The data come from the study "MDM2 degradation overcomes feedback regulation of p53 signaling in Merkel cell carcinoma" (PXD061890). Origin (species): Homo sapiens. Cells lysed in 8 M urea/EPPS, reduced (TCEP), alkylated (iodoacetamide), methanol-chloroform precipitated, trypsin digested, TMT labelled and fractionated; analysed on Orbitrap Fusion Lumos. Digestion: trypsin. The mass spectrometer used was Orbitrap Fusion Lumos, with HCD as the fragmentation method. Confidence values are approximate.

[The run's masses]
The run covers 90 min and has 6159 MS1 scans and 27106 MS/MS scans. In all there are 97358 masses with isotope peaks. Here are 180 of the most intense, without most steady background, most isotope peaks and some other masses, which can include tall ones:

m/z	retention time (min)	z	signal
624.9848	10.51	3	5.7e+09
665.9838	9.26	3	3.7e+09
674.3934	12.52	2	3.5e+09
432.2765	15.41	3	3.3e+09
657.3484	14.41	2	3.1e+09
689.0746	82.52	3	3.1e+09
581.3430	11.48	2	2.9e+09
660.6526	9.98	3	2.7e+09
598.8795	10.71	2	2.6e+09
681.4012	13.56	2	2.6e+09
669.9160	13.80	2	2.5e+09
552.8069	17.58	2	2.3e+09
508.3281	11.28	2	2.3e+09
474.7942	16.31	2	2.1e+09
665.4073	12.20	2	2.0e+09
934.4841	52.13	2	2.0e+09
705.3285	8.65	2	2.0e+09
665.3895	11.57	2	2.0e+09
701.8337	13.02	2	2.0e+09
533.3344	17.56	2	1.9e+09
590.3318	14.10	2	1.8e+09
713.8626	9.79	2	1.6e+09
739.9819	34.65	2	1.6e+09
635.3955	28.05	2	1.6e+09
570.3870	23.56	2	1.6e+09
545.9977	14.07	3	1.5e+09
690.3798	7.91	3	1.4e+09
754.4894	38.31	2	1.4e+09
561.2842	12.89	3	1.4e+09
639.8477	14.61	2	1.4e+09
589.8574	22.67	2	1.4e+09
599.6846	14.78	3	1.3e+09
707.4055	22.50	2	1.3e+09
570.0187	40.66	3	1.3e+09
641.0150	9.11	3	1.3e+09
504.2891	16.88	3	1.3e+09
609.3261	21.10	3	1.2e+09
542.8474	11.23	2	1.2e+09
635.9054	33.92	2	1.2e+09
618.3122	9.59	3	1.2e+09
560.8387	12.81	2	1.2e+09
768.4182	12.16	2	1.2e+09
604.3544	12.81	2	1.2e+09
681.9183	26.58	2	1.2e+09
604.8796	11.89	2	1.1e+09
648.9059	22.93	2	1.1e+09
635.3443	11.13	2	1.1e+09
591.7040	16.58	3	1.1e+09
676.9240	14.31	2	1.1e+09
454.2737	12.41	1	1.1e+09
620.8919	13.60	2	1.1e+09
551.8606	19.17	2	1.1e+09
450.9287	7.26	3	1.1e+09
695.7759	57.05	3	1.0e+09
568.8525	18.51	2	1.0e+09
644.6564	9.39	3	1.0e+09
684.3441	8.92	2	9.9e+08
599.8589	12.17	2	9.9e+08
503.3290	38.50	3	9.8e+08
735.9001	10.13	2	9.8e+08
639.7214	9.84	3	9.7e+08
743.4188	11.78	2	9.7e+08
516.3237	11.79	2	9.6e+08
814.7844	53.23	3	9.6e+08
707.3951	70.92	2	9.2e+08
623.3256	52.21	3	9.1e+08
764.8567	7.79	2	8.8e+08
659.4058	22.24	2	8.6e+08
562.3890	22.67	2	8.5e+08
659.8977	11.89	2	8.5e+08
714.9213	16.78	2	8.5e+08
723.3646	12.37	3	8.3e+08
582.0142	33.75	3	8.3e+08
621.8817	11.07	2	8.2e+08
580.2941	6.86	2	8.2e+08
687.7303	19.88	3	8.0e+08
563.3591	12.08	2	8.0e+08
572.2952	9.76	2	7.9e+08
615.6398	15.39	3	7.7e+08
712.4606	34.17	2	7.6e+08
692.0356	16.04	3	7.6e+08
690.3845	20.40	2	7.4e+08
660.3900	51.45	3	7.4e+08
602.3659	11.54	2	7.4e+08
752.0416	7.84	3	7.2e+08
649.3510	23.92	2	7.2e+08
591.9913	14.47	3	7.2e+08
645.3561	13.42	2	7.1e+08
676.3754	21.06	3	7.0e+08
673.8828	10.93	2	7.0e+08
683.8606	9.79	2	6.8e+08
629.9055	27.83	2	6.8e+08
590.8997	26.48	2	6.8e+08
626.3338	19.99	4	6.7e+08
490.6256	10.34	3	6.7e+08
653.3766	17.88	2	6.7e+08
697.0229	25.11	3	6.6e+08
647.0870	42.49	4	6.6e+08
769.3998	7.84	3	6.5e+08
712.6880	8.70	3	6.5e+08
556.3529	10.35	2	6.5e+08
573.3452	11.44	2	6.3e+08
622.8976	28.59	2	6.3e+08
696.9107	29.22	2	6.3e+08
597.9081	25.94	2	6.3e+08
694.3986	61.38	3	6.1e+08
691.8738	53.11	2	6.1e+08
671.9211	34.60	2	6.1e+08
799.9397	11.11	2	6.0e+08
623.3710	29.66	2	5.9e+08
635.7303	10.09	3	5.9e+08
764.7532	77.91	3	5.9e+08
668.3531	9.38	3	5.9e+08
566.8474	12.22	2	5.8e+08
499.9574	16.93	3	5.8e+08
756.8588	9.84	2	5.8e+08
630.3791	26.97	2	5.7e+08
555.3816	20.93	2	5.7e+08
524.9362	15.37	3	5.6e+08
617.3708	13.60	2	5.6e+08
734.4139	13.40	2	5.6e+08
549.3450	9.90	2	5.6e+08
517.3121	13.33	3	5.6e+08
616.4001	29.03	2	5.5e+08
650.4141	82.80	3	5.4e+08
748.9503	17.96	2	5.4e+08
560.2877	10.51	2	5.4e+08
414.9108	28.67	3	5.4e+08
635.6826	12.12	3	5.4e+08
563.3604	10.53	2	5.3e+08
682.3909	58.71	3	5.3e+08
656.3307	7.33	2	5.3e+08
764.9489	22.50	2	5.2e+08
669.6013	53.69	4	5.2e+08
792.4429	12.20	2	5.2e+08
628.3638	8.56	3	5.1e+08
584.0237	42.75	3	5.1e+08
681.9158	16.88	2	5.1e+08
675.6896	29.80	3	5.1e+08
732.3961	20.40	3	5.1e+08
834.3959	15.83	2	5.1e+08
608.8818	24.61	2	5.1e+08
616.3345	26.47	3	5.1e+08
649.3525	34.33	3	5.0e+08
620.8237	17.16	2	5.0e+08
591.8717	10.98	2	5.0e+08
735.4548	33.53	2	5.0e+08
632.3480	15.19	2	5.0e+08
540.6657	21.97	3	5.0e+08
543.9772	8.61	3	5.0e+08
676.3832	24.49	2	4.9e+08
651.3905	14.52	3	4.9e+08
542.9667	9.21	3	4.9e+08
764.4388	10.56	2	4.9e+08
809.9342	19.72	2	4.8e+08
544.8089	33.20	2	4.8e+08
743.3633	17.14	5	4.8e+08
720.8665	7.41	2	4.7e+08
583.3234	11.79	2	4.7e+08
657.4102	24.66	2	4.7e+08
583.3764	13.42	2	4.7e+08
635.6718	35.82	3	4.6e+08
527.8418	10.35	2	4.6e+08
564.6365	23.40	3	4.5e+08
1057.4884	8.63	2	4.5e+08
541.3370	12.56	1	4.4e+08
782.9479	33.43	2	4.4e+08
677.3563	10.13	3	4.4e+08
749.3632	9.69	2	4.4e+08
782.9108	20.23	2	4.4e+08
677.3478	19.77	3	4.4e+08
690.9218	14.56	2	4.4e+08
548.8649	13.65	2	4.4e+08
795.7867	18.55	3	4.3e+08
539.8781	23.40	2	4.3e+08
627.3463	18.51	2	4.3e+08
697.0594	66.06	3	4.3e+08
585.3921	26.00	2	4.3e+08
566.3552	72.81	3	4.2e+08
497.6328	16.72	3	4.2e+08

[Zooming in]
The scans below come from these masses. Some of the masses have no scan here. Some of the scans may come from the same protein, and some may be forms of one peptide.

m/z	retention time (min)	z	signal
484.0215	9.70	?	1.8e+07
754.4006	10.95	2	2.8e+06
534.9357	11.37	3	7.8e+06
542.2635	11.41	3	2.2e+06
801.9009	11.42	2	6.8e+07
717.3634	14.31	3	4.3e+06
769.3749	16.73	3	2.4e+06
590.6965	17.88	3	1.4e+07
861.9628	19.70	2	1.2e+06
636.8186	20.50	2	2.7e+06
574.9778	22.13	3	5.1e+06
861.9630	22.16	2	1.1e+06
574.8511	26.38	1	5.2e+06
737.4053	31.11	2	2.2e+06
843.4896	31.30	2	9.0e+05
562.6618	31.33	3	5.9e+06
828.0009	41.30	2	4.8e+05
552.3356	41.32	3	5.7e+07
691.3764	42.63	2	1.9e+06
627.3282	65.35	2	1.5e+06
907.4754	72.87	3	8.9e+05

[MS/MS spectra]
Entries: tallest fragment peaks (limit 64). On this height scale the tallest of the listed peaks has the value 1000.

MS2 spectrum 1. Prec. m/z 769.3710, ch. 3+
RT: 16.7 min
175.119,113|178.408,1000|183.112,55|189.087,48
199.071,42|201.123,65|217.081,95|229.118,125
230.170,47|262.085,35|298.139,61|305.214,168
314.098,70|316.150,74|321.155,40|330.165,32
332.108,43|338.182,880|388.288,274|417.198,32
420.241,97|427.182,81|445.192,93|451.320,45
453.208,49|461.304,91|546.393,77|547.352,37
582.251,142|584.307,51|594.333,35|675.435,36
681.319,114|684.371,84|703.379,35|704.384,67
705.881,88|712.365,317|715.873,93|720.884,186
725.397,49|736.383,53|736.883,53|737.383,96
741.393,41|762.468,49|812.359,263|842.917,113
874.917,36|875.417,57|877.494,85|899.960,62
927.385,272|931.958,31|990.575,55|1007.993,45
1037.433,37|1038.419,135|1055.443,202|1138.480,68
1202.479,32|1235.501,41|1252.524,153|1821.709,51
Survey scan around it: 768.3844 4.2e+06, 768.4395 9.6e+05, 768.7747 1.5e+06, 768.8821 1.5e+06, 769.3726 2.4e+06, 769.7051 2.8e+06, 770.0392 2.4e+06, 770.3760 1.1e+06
Candidate sequences:
- LDSELK[TMTpro]NM[Oxidation]QDMVEDYR (99%)
Peak identities: 175.119: y1 | 201.123: a2 | 229.118: b2 | 298.139: b3-H2O | 305.214: cleaved tag | 314.098: int. DSE-H2O | 316.150: b3 | 321.155: y2-NH3 | 330.165: int. SEL | 332.108: int. DSE | 338.182: y2 | 417.198: a4 | 427.182: b4-H2O | 445.192: b4 | 453.208: y3 | 582.251: y4 | 675.435: int. ELK[TMTpro] | 681.319: y5 | 762.468: int. SELK[TMTpro] | 812.359: y6 | 842.917: y11-CH4SO++ | 874.917: y11++ | 875.417: y11++ 13C | 927.385: y7 | 990.575: b6 | 1037.433: y8-H2O | 1038.419: y8-NH3 | 1055.443: y8 | 1138.480: y9-CH4SO | 1202.479: y9 | 1252.524: y10-CH4SO

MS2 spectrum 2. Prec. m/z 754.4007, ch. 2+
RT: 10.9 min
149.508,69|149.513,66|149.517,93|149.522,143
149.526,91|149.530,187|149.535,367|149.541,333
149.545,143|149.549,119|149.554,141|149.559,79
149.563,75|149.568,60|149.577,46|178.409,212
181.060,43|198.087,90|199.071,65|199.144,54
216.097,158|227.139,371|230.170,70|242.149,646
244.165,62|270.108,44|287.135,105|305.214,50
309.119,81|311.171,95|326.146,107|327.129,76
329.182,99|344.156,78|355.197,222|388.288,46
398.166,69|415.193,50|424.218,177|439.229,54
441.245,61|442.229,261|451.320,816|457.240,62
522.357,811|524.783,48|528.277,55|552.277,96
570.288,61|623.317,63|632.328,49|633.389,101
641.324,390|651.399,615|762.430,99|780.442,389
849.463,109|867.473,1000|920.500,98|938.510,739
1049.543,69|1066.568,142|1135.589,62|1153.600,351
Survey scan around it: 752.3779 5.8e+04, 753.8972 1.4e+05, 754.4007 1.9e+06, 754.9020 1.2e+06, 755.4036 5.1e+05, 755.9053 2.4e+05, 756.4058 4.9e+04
Candidate sequences:
- [Acetyl]-ALQSQASEEAK[TMTpro] (99%)
Peak identities: 198.087: int. QS-H2O | 199.144: a2 | 216.097: int. QS | 227.139: b2 | 242.149: int. LQ | 287.135: int. SQA | 305.214: cleaved tag | 311.171: int. LQS-H2O | 326.146: int. QSQ-H2O | 329.182: int. LQS | 344.156: int. QSQ | 355.197: b3 | 415.193: int. QSQA | 424.218: b4-H2O | 442.229: b4 | 451.320: y1 | 457.240: int. LQSQ | 522.357: y2 | 524.783: y7-H2O++ | 552.277: b5-H2O | 570.288: b5 | 623.317: b6-H2O | 632.328: y9-H2O++ | 633.389: y3-H2O | 641.324: b6 | 651.399: y3 | 762.430: y4-H2O | 780.442: y4 | 849.463: y5-H2O | 867.473: y5 | 920.500: y6-H2O | 938.510: y6 | 1049.543: y7-NH3 | 1066.568: y7 | 1135.589: y8-H2O | 1153.600: y8

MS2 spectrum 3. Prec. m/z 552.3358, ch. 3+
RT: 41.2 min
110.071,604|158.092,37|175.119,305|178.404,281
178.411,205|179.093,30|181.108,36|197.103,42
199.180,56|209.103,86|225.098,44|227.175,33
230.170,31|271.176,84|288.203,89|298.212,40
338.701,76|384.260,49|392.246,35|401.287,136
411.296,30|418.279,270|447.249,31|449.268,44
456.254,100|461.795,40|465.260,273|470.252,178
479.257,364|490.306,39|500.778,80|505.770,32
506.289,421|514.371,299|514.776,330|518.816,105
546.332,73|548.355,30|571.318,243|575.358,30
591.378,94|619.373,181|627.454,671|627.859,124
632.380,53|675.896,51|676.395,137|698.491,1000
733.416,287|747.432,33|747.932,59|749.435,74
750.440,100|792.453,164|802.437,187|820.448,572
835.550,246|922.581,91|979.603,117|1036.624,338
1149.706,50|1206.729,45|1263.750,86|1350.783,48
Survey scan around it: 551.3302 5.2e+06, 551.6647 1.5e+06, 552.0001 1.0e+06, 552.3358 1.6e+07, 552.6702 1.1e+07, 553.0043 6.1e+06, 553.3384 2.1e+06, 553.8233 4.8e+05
Candidate sequences:
- [TMTpro]-SGGLGGSHALLLLR (99%)
Peak identities: 110.071: imm. H | 158.092: y1-NH3 | 175.119: y1 | 181.108: int. HA-CO | 197.103: int. SH-CO | 199.180: int. LL-CO | 209.103: int. HA | 225.098: int. SH | 227.175: int. LL | 271.176: y2-NH3 | 288.203: y2 | 298.212: int. ALL | 384.260: y3-NH3 | 392.246: b1 | 401.287: y3 | 411.296: int. ALLL | 418.279: y7++ | 449.268: b2 | 461.795: y8++ | 470.252: b8-H2O++ | 479.257: b8++ | 490.306: y9++ | 505.770: b9-H2O++ | 506.289: b3 | 514.371: y4 | 514.776: b9++ | 518.816: y10++ | 546.332: parent-H2O+++ | 571.318: b10++ | 575.358: y11++ | 591.378: a4 | 619.373: b4 | 627.454: y5 | 627.859: b11++ | 632.380: y13++ | 676.395: b5 | 698.491: y6 | 733.416: b6 | 792.453: a7 | 802.437: b7-H2O | 820.448: b7 | 835.550: y7 | 922.581: y8 | 979.603: y9 | 1036.624: y10 | 1149.706: y11 | 1206.729: y12 | 1263.750: y13

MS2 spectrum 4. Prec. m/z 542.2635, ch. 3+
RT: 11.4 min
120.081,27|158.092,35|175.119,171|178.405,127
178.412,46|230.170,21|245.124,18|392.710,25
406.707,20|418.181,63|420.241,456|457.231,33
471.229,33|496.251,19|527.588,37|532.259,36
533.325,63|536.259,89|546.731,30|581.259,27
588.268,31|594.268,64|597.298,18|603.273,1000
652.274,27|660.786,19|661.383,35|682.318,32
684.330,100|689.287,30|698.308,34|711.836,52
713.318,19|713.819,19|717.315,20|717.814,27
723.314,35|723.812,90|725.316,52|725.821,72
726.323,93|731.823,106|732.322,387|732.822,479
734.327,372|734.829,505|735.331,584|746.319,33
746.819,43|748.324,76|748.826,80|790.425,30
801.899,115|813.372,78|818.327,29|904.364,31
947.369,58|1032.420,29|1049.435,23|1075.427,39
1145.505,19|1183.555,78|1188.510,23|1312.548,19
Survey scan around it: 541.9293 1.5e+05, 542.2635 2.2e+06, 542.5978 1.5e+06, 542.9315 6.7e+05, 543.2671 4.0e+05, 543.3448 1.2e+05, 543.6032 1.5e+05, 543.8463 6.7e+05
Candidate sequences:
- [TMTpro]-DIQEESTFSSR, carrying a sodium ion in place of a proton (+21.982 Da) at an undetermined site (90%)
Peak identities: 120.081: imm. F | 158.092: y1-NH3 | 175.119: y1 | 245.124: y2-NH3 | 418.181: y7++ | 420.241: b1 | 496.251: y4 | 533.325: b2 | 536.259: parent-H2O+++ | 546.731: y9++ | 594.268: y10-H2O++ | 597.298: y5 | 603.273: y10++ | 661.383: b3 | 684.330: y6 | 790.425: b4 | 818.327: y7-NH3 | 947.369: y8-NH3 | 1075.427: y9-NH3 | 1188.510: y10-NH3

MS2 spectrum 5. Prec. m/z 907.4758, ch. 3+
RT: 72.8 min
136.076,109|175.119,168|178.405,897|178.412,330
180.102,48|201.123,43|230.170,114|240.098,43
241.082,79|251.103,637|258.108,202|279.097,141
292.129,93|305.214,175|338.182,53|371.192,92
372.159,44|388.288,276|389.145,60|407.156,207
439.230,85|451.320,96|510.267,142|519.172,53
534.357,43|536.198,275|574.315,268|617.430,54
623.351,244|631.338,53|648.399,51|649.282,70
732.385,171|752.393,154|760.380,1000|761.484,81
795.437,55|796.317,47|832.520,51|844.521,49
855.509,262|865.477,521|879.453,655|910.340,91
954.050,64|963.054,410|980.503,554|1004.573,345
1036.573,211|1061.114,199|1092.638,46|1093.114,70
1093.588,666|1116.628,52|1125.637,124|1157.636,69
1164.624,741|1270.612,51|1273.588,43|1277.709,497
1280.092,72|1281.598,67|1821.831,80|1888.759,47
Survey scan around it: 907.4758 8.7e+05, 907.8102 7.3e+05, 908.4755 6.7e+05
Candidate sequences:
- DYQELM[Oxidation]NTK[TMTpro]LALDLEIATYR (99%)
Peak identities: 136.076: imm. Y | 175.119: y1 | 240.098: int. QE-H2O | 251.103: a2 | 258.108: int. QE | 279.097: b2 | 292.129: int. YQ | 305.214: cleaved tag | 338.182: y2 | 371.192: int. QEL | 389.145: b3-H2O | 407.156: b3 | 439.230: y3 | 510.267: y4 | 519.172: b4-NH3 | 534.357: int. TK[TMTpro] | 536.198: b4 | 617.430: int. K[TMTpro]LA | 623.351: y5 | 648.399: int. NTK[TMTpro] | 649.282: b5 | 752.393: y6 | 761.484: int. NTK[TMTpro]L | 795.437: int. M[Oxidation]NTK[TMTpro] | 796.317: b6 | 855.509: y12++ | 865.477: y7 | 954.050: y14-H2O++ | 963.054: y14++ | 980.503: y8 | 1004.573: y15-CH4SO++ | 1036.573: y15++ | 1061.114: y16-CH4SO++ | 1093.114: y16++ | 1093.588: y9 | 1125.637: y17-CH4SO++ | 1157.636: y17++ | 1164.624: y10 | 1277.709: y11

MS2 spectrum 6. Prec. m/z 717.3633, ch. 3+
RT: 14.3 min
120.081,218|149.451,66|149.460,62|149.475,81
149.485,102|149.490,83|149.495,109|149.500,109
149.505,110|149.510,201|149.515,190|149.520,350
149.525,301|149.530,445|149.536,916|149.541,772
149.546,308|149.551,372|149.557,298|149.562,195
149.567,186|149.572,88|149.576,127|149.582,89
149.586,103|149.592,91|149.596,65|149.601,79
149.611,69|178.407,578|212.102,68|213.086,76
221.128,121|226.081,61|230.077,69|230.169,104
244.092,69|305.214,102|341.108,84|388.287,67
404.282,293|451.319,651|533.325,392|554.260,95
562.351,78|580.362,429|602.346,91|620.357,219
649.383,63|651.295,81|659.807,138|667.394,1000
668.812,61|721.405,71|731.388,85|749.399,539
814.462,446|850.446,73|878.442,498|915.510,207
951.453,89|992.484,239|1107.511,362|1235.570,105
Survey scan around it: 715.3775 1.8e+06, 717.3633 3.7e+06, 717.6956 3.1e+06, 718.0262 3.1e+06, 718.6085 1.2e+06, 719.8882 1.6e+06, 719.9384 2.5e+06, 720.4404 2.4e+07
Candidate sequences: no reliable match

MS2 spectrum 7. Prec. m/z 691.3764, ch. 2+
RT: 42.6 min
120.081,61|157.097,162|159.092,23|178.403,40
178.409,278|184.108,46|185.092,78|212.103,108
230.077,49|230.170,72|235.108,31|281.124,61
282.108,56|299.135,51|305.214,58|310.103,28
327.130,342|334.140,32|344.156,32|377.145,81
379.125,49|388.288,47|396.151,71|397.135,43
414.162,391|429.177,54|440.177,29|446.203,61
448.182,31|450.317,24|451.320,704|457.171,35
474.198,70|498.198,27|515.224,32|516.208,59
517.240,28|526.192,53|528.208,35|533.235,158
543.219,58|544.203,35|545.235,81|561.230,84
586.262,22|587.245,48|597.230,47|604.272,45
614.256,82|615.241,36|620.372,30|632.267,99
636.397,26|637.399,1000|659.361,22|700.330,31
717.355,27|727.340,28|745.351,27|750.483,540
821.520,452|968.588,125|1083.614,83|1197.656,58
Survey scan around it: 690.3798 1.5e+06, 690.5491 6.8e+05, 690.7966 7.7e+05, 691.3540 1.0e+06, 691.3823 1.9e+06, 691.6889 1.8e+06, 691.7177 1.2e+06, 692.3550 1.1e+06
Candidate sequences:
- SPNDFALWK[TMTpro] (99%)
Peak identities: 120.081: imm. F | 157.097: a2 | 159.092: imm. W | 184.108: int. PN-CO | 185.092: b2 | 212.103: int. PN | 230.077: int. ND | 281.124: b3-H2O | 282.108: b3-NH3 | 299.135: b3 | 305.214: cleaved tag | 327.130: int. PND | 334.140: int. DFA | 377.145: int. NDF | 396.151: b4-H2O | 397.135: b4-NH3 | 414.162: b4 | 448.182: int. NDFA | 451.320: y1 | 474.198: int. PNDF | 533.235: a5 | 543.219: b5-H2O | 544.203: b5-NH3 | 545.235: int. PNDFA | 561.230: b5 | 604.272: a6 | 614.256: b6-H2O | 615.241: b6-NH3 | 620.372: y2-NH3 | 632.267: b6 | 637.399: y2 | 717.355: a7 | 727.340: b7-H2O | 745.351: b7 | 750.483: y3 | 821.520: y4 | 968.588: y5 | 1083.614: y6 | 1197.656: y7

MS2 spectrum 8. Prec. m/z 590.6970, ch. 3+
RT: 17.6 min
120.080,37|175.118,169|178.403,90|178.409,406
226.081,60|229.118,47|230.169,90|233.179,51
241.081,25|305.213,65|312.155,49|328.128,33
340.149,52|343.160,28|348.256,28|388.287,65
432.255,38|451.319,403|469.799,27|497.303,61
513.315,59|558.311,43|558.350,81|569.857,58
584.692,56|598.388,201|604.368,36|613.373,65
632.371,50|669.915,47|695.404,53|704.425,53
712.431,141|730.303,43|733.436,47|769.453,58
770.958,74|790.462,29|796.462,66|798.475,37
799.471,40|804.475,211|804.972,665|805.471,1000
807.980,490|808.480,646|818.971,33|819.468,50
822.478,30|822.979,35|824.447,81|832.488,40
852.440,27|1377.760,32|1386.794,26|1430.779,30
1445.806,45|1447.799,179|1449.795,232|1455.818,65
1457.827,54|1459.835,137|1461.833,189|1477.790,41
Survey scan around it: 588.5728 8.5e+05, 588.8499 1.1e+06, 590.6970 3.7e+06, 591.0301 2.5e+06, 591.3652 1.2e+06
Candidate sequences:
- [TMTpro]-GGSK[TMTpro]SISISVAR (65%)
- something else (35%)
Peak identities: 175.118: y1 | 305.213: cleaved tag | 432.255: y4 | 469.799: b4++ | 513.315: b5++ | 569.857: b6++ | 584.692: parent-H2O+++ | 604.368: b7-H2O++ | 613.373: b7++ | 632.371: y6 | 669.915: b8++ | 704.425: b9-H2O++ | 832.488: y8

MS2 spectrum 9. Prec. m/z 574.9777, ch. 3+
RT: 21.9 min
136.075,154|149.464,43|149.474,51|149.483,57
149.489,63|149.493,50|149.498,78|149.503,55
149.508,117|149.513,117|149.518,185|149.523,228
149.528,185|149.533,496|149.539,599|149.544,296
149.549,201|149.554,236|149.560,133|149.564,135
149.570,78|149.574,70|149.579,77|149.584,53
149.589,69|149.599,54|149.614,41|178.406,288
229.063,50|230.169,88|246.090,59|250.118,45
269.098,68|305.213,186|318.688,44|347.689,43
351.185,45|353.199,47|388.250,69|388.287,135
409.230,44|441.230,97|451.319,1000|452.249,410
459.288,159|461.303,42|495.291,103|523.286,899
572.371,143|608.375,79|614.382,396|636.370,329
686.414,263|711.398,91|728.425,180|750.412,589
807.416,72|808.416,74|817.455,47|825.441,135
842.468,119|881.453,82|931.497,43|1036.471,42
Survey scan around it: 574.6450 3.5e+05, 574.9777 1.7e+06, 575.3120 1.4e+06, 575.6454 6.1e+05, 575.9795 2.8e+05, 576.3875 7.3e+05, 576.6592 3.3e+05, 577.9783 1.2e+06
Candidate sequences:
- [TMTpro]-M[Oxidation]ALNMNNYK[TMTpro] (99%)
Peak identities: 136.075: imm. Y | 246.090: int. NM | 305.213: cleaved tag | 451.319: y1 | 452.249: b1 | 459.288: b2-CH4SO | 495.291: a2 | 523.286: b2 | 572.371: b3-CH4SO | 608.375: a3 | 614.382: y2 | 636.370: b3 | 686.414: b4-CH4SO | 711.398: y3-NH3 | 728.425: y3 | 750.412: b4 | 817.455: b5-CH4SO | 825.441: y4-NH3 | 842.468: y4 | 881.453: b5 | 931.497: b6-CH4SO

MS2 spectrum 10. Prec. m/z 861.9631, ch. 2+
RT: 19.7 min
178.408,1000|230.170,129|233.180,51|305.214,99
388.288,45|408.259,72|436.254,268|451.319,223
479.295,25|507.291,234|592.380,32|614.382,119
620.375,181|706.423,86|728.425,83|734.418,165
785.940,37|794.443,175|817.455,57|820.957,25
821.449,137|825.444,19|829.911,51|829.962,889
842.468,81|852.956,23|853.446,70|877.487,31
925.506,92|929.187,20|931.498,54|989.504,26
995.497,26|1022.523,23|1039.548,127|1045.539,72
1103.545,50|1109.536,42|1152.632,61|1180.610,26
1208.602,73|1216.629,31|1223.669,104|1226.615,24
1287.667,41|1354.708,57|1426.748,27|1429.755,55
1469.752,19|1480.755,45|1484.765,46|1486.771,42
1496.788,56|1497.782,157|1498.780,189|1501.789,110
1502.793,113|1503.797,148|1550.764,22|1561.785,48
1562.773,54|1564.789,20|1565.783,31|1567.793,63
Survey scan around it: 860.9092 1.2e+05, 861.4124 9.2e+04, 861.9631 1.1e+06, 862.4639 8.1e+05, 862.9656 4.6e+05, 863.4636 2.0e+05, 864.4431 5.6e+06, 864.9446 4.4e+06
Same neutral mass as scan 9, at another charge, but 2 min earlier. A modification may sit on another residue here, which would move the fragments between the two sites. Recurring here: that scan's y1, y2, y3 and y4.
Candidate sequences:
- [TMTpro]-MALNM[Oxidation]NNYK[TMTpro] (99%)
Peak identities: 305.214: cleaved tag | 408.259: a1 | 436.254: b1 | 451.319: y1 | 479.295: a2 | 507.291: b2 | 592.380: a3 | 614.382: y2 | 620.375: b3 | 706.423: a4 | 728.425: y3 | 734.418: b4 | 817.455: b5-CH4SO | 825.444: y4-NH3 | 829.962: parent-CH4SO++ | 842.468: y4 | 852.956: parent-H2O++ | 853.446: parent-NH3++ | 925.506: y5-CH4SO | 931.498: b6-CH4SO | 989.504: y5 | 995.497: b6 | 1039.548: y6-CH4SO | 1045.539: b7-CH4SO | 1103.545: y6 | 1109.536: b7 | 1152.632: y7-CH4SO | 1208.602: b8-CH4SO | 1216.629: y7 | 1223.669: y8-CH4SO | 1287.667: y8

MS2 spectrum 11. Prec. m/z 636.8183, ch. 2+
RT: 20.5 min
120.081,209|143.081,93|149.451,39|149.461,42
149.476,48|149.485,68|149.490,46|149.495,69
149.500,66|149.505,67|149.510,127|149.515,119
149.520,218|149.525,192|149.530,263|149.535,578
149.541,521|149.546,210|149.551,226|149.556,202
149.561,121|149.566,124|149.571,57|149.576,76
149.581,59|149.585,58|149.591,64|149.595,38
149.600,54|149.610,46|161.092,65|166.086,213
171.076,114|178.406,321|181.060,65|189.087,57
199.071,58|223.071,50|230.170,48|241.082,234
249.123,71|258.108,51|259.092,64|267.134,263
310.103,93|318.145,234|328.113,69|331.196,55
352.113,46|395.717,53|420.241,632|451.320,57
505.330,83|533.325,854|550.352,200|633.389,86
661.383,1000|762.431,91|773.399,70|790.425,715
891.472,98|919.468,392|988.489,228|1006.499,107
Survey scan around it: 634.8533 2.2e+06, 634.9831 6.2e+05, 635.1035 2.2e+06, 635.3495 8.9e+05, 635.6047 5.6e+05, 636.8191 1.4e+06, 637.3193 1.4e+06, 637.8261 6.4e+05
Against scan 4, this peptide measures about 352.15 Da lighter. The peaks in common include scan 4's b1, b2, b3 and b4.
Candidate sequences:
- [TMTpro]-DIQEESTF (99%)
Peak identities: 120.081: imm. F | 161.092: int. ST-CO | 166.086: y1 | 171.076: int. ST-H2O | 189.087: int. ST | 241.082: int. EE-H2O | 249.123: y2-H2O | 258.108: int. QE | 259.092: int. EE | 267.134: y2 | 420.241: b1 | 505.330: a2 | 533.325: b2 | 633.389: a3 | 661.383: b3 | 762.431: a4 | 773.399: b4-NH3 | 790.425: b4 | 891.472: a5 | 919.468: b5 | 988.489: b6-H2O | 1006.499: b6

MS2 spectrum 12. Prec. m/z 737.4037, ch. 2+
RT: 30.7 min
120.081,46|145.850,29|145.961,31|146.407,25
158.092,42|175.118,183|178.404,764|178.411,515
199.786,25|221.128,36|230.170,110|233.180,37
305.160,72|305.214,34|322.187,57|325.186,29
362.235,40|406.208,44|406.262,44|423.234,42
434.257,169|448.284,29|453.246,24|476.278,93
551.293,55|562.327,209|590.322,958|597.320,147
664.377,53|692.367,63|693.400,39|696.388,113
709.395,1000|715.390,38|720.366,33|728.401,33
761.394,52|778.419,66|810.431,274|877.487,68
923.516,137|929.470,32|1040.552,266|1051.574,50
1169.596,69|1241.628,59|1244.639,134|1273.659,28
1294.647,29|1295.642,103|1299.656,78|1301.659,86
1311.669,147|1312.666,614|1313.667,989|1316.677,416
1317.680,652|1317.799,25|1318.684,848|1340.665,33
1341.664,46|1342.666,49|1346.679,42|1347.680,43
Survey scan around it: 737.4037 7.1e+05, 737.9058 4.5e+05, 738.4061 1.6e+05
Candidate sequences:
- [TMTpro]-EYVNIQTFR (99%)
Peak identities: 120.081: imm. F | 158.092: y1-NH3 | 175.118: y1 | 305.160: y2-NH3 | 305.214: cleaved tag | 322.187: y2 | 406.208: y3-NH3 | 406.262: a1 | 423.234: y3 | 434.257: b1 | 551.293: y4 | 597.320: b2 | 664.377: y5 | 696.388: b3 | 728.401: parent-H2O++ | 761.394: y6-NH3 | 778.419: y6 | 810.431: b4 | 877.487: y7 | 923.516: b5 | 1040.552: y8 | 1051.574: b6

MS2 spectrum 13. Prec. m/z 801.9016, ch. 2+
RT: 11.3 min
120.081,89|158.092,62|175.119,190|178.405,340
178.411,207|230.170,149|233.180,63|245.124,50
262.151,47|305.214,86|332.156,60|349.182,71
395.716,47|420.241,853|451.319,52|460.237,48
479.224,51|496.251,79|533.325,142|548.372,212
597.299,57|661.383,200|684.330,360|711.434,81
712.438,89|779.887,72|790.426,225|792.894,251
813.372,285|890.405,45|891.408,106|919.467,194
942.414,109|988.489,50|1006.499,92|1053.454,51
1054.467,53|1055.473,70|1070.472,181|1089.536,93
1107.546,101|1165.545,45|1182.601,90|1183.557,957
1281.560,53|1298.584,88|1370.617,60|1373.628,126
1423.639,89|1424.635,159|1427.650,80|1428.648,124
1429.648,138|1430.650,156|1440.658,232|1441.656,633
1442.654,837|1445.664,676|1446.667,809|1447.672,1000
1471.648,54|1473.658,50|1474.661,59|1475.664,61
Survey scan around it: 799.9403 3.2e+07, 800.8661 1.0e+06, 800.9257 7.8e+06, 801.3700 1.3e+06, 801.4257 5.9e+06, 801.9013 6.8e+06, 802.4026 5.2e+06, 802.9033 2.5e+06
Compared with scan 4, the neutral mass is about 21.98 Da lighter. Recurring here: scan 4's b1, b2, b3, b4, y1, y4, y5 and y6.
Candidate sequences:
- [TMTpro]-DIQEESTFSSR (99%)
Peak identities: 120.081: imm. F | 158.092: y1-NH3 | 175.119: y1 | 245.124: y2-NH3 | 262.151: y2 | 305.214: cleaved tag | 332.156: y3-NH3 | 349.182: y3 | 420.241: b1 | 479.224: y4-NH3 | 496.251: y4 | 533.325: b2 | 597.299: y5 | 661.383: b3 | 684.330: y6 | 790.426: b4 | 792.894: parent-H2O++ | 813.372: y7 | 919.467: b5 | 942.414: y8 | 988.489: b6-H2O | 1006.499: b6 | 1053.454: y9-NH3 | 1070.472: y9 | 1089.536: b7-H2O | 1107.546: b7 | 1165.545: y10-H2O | 1183.557: y10

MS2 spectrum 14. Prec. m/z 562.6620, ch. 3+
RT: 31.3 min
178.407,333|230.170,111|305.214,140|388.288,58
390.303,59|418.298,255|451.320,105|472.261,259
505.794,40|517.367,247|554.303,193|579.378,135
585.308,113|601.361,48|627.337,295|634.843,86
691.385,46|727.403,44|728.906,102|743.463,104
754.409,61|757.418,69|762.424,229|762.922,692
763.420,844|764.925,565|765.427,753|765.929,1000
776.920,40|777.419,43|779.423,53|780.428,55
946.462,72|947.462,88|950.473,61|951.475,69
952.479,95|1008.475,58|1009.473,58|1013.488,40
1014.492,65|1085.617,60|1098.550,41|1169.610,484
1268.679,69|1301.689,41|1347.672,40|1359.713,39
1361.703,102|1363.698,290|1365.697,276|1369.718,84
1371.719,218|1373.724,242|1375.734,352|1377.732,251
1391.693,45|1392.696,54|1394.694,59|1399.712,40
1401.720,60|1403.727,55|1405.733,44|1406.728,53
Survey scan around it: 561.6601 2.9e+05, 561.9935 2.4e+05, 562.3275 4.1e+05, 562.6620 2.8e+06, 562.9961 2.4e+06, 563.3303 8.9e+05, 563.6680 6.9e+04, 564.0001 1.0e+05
Candidate sequences:
- [TMTpro]-LVPEAVGDQK[TMTpro] with a sodium ion in place of a proton (+21.982 Da); the site is not settled (90%)
Peak identities: 305.214: cleaved tag | 390.303: a1 | 418.298: b1 | 451.320: y1 | 472.261: y6++ | 517.367: b2 | 579.378: y2 | 585.308: y8++ | 634.843: y9++ | 743.463: b4 | 1169.610: y8 | 1268.679: y9

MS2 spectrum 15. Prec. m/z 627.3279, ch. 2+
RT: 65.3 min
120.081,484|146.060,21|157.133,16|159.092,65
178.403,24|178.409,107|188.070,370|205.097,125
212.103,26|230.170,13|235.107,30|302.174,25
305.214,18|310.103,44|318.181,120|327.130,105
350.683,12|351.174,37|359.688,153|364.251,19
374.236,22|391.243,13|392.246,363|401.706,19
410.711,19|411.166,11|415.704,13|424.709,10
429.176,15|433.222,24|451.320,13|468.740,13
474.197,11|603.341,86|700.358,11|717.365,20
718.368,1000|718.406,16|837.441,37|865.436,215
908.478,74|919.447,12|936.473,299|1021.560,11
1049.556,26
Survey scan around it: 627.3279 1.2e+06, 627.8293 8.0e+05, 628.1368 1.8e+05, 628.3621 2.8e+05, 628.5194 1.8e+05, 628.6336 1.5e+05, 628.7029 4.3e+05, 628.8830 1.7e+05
Candidate sequences:
- [TMTpro]-SPNDFALW (99%)
Peak identities: 120.081: imm. F | 159.092: imm. W | 205.097: y1 | 212.103: int. PN | 305.214: cleaved tag | 318.181: y2 | 327.130: int. PND | 364.251: a1 | 392.246: b1 | 474.197: int. PNDF | 603.341: b3 | 700.358: b4-H2O | 718.368: b4 | 837.441: a5 | 865.436: b5 | 908.478: a6 | 919.447: b6-NH3 | 936.473: b6 | 1021.560: a7 | 1049.556: b7

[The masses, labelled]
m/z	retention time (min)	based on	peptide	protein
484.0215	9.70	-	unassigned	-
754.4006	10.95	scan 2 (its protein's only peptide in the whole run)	[Acetyl]-ALQSQASEEAK[TMTpro]	SLC16A2 (rests on one peptide)
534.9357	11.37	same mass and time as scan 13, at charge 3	[TMTpro]-DIQEESTFSSR	LRPPRC
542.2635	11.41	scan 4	[TMTpro]-DIQEESTFSSR and a sodium ion in place of a proton (+21.982 Da), position not fixed by the fragments	LRPPRC
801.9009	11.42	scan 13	[TMTpro]-DIQEESTFSSR	LRPPRC
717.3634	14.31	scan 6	unassigned	-
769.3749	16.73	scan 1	LDSELK[TMTpro]NM[Oxidation]QDMVEDYR	KRT1 (or a close relative)
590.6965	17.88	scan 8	[TMTpro]-GGSK[TMTpro]SISISVAR (uncertain)	KRT1 (or a close relative), if the peptide is right
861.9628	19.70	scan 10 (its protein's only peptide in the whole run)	[TMTpro]-MALNM[Oxidation]NNYK[TMTpro]	NEBL (rests on one peptide)
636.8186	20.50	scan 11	[TMTpro]-DIQEESTF	LRPPRC
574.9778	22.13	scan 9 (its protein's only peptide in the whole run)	[TMTpro]-M[Oxidation]ALNMNNYK[TMTpro]	NEBL (rests on one peptide)
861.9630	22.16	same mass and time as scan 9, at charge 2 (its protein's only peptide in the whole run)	[TMTpro]-M[Oxidation]ALNMNNYK[TMTpro]	NEBL (rests on one peptide)
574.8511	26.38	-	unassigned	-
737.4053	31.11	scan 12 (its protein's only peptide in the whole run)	[TMTpro]-EYVNIQTFR	OCRL (rests on one peptide)
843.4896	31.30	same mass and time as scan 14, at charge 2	[TMTpro]-LVPEAVGDQK[TMTpro] + a sodium ion in place of a proton (+21.982 Da) (site open)	CARS1
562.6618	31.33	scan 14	[TMTpro]-LVPEAVGDQK[TMTpro] with a sodium ion in place of a proton (+21.982 Da) (unlocalised)	CARS1
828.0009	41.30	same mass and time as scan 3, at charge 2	[TMTpro]-SGGLGGSHALLLLR	LRPPRC
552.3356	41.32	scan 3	[TMTpro]-SGGLGGSHALLLLR	LRPPRC
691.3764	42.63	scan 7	SPNDFALWK[TMTpro]	CARS1
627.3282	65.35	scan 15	[TMTpro]-SPNDFALW	CARS1
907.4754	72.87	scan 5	DYQELM[Oxidation]NTK[TMTpro]LALDLEIATYR	KRT1 (or a close relative)

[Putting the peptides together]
- Scans 1 and 5: 2 peptides of Keratin, type II cytoskeletal 1 (KRT1, P04264). These scans cover residues 252-267 and 464-483 of its 644 residues. Scan 8 may belong here too.
- Scans 3, 4, 11 and 13: 3 peptides of Leucine-rich PPR motif-containing protein, mitochondrial (LRPPRC, P42704). These scans cover residues 67-77 and 115-128 of its 1394 residues.
- Scans 7, 14 and 15: 3 peptides of Cysteine--tRNA ligase, cytoplasmic (CARS1, P49589). These scans cover residues 286-295 and 316-324 of its 748 residues.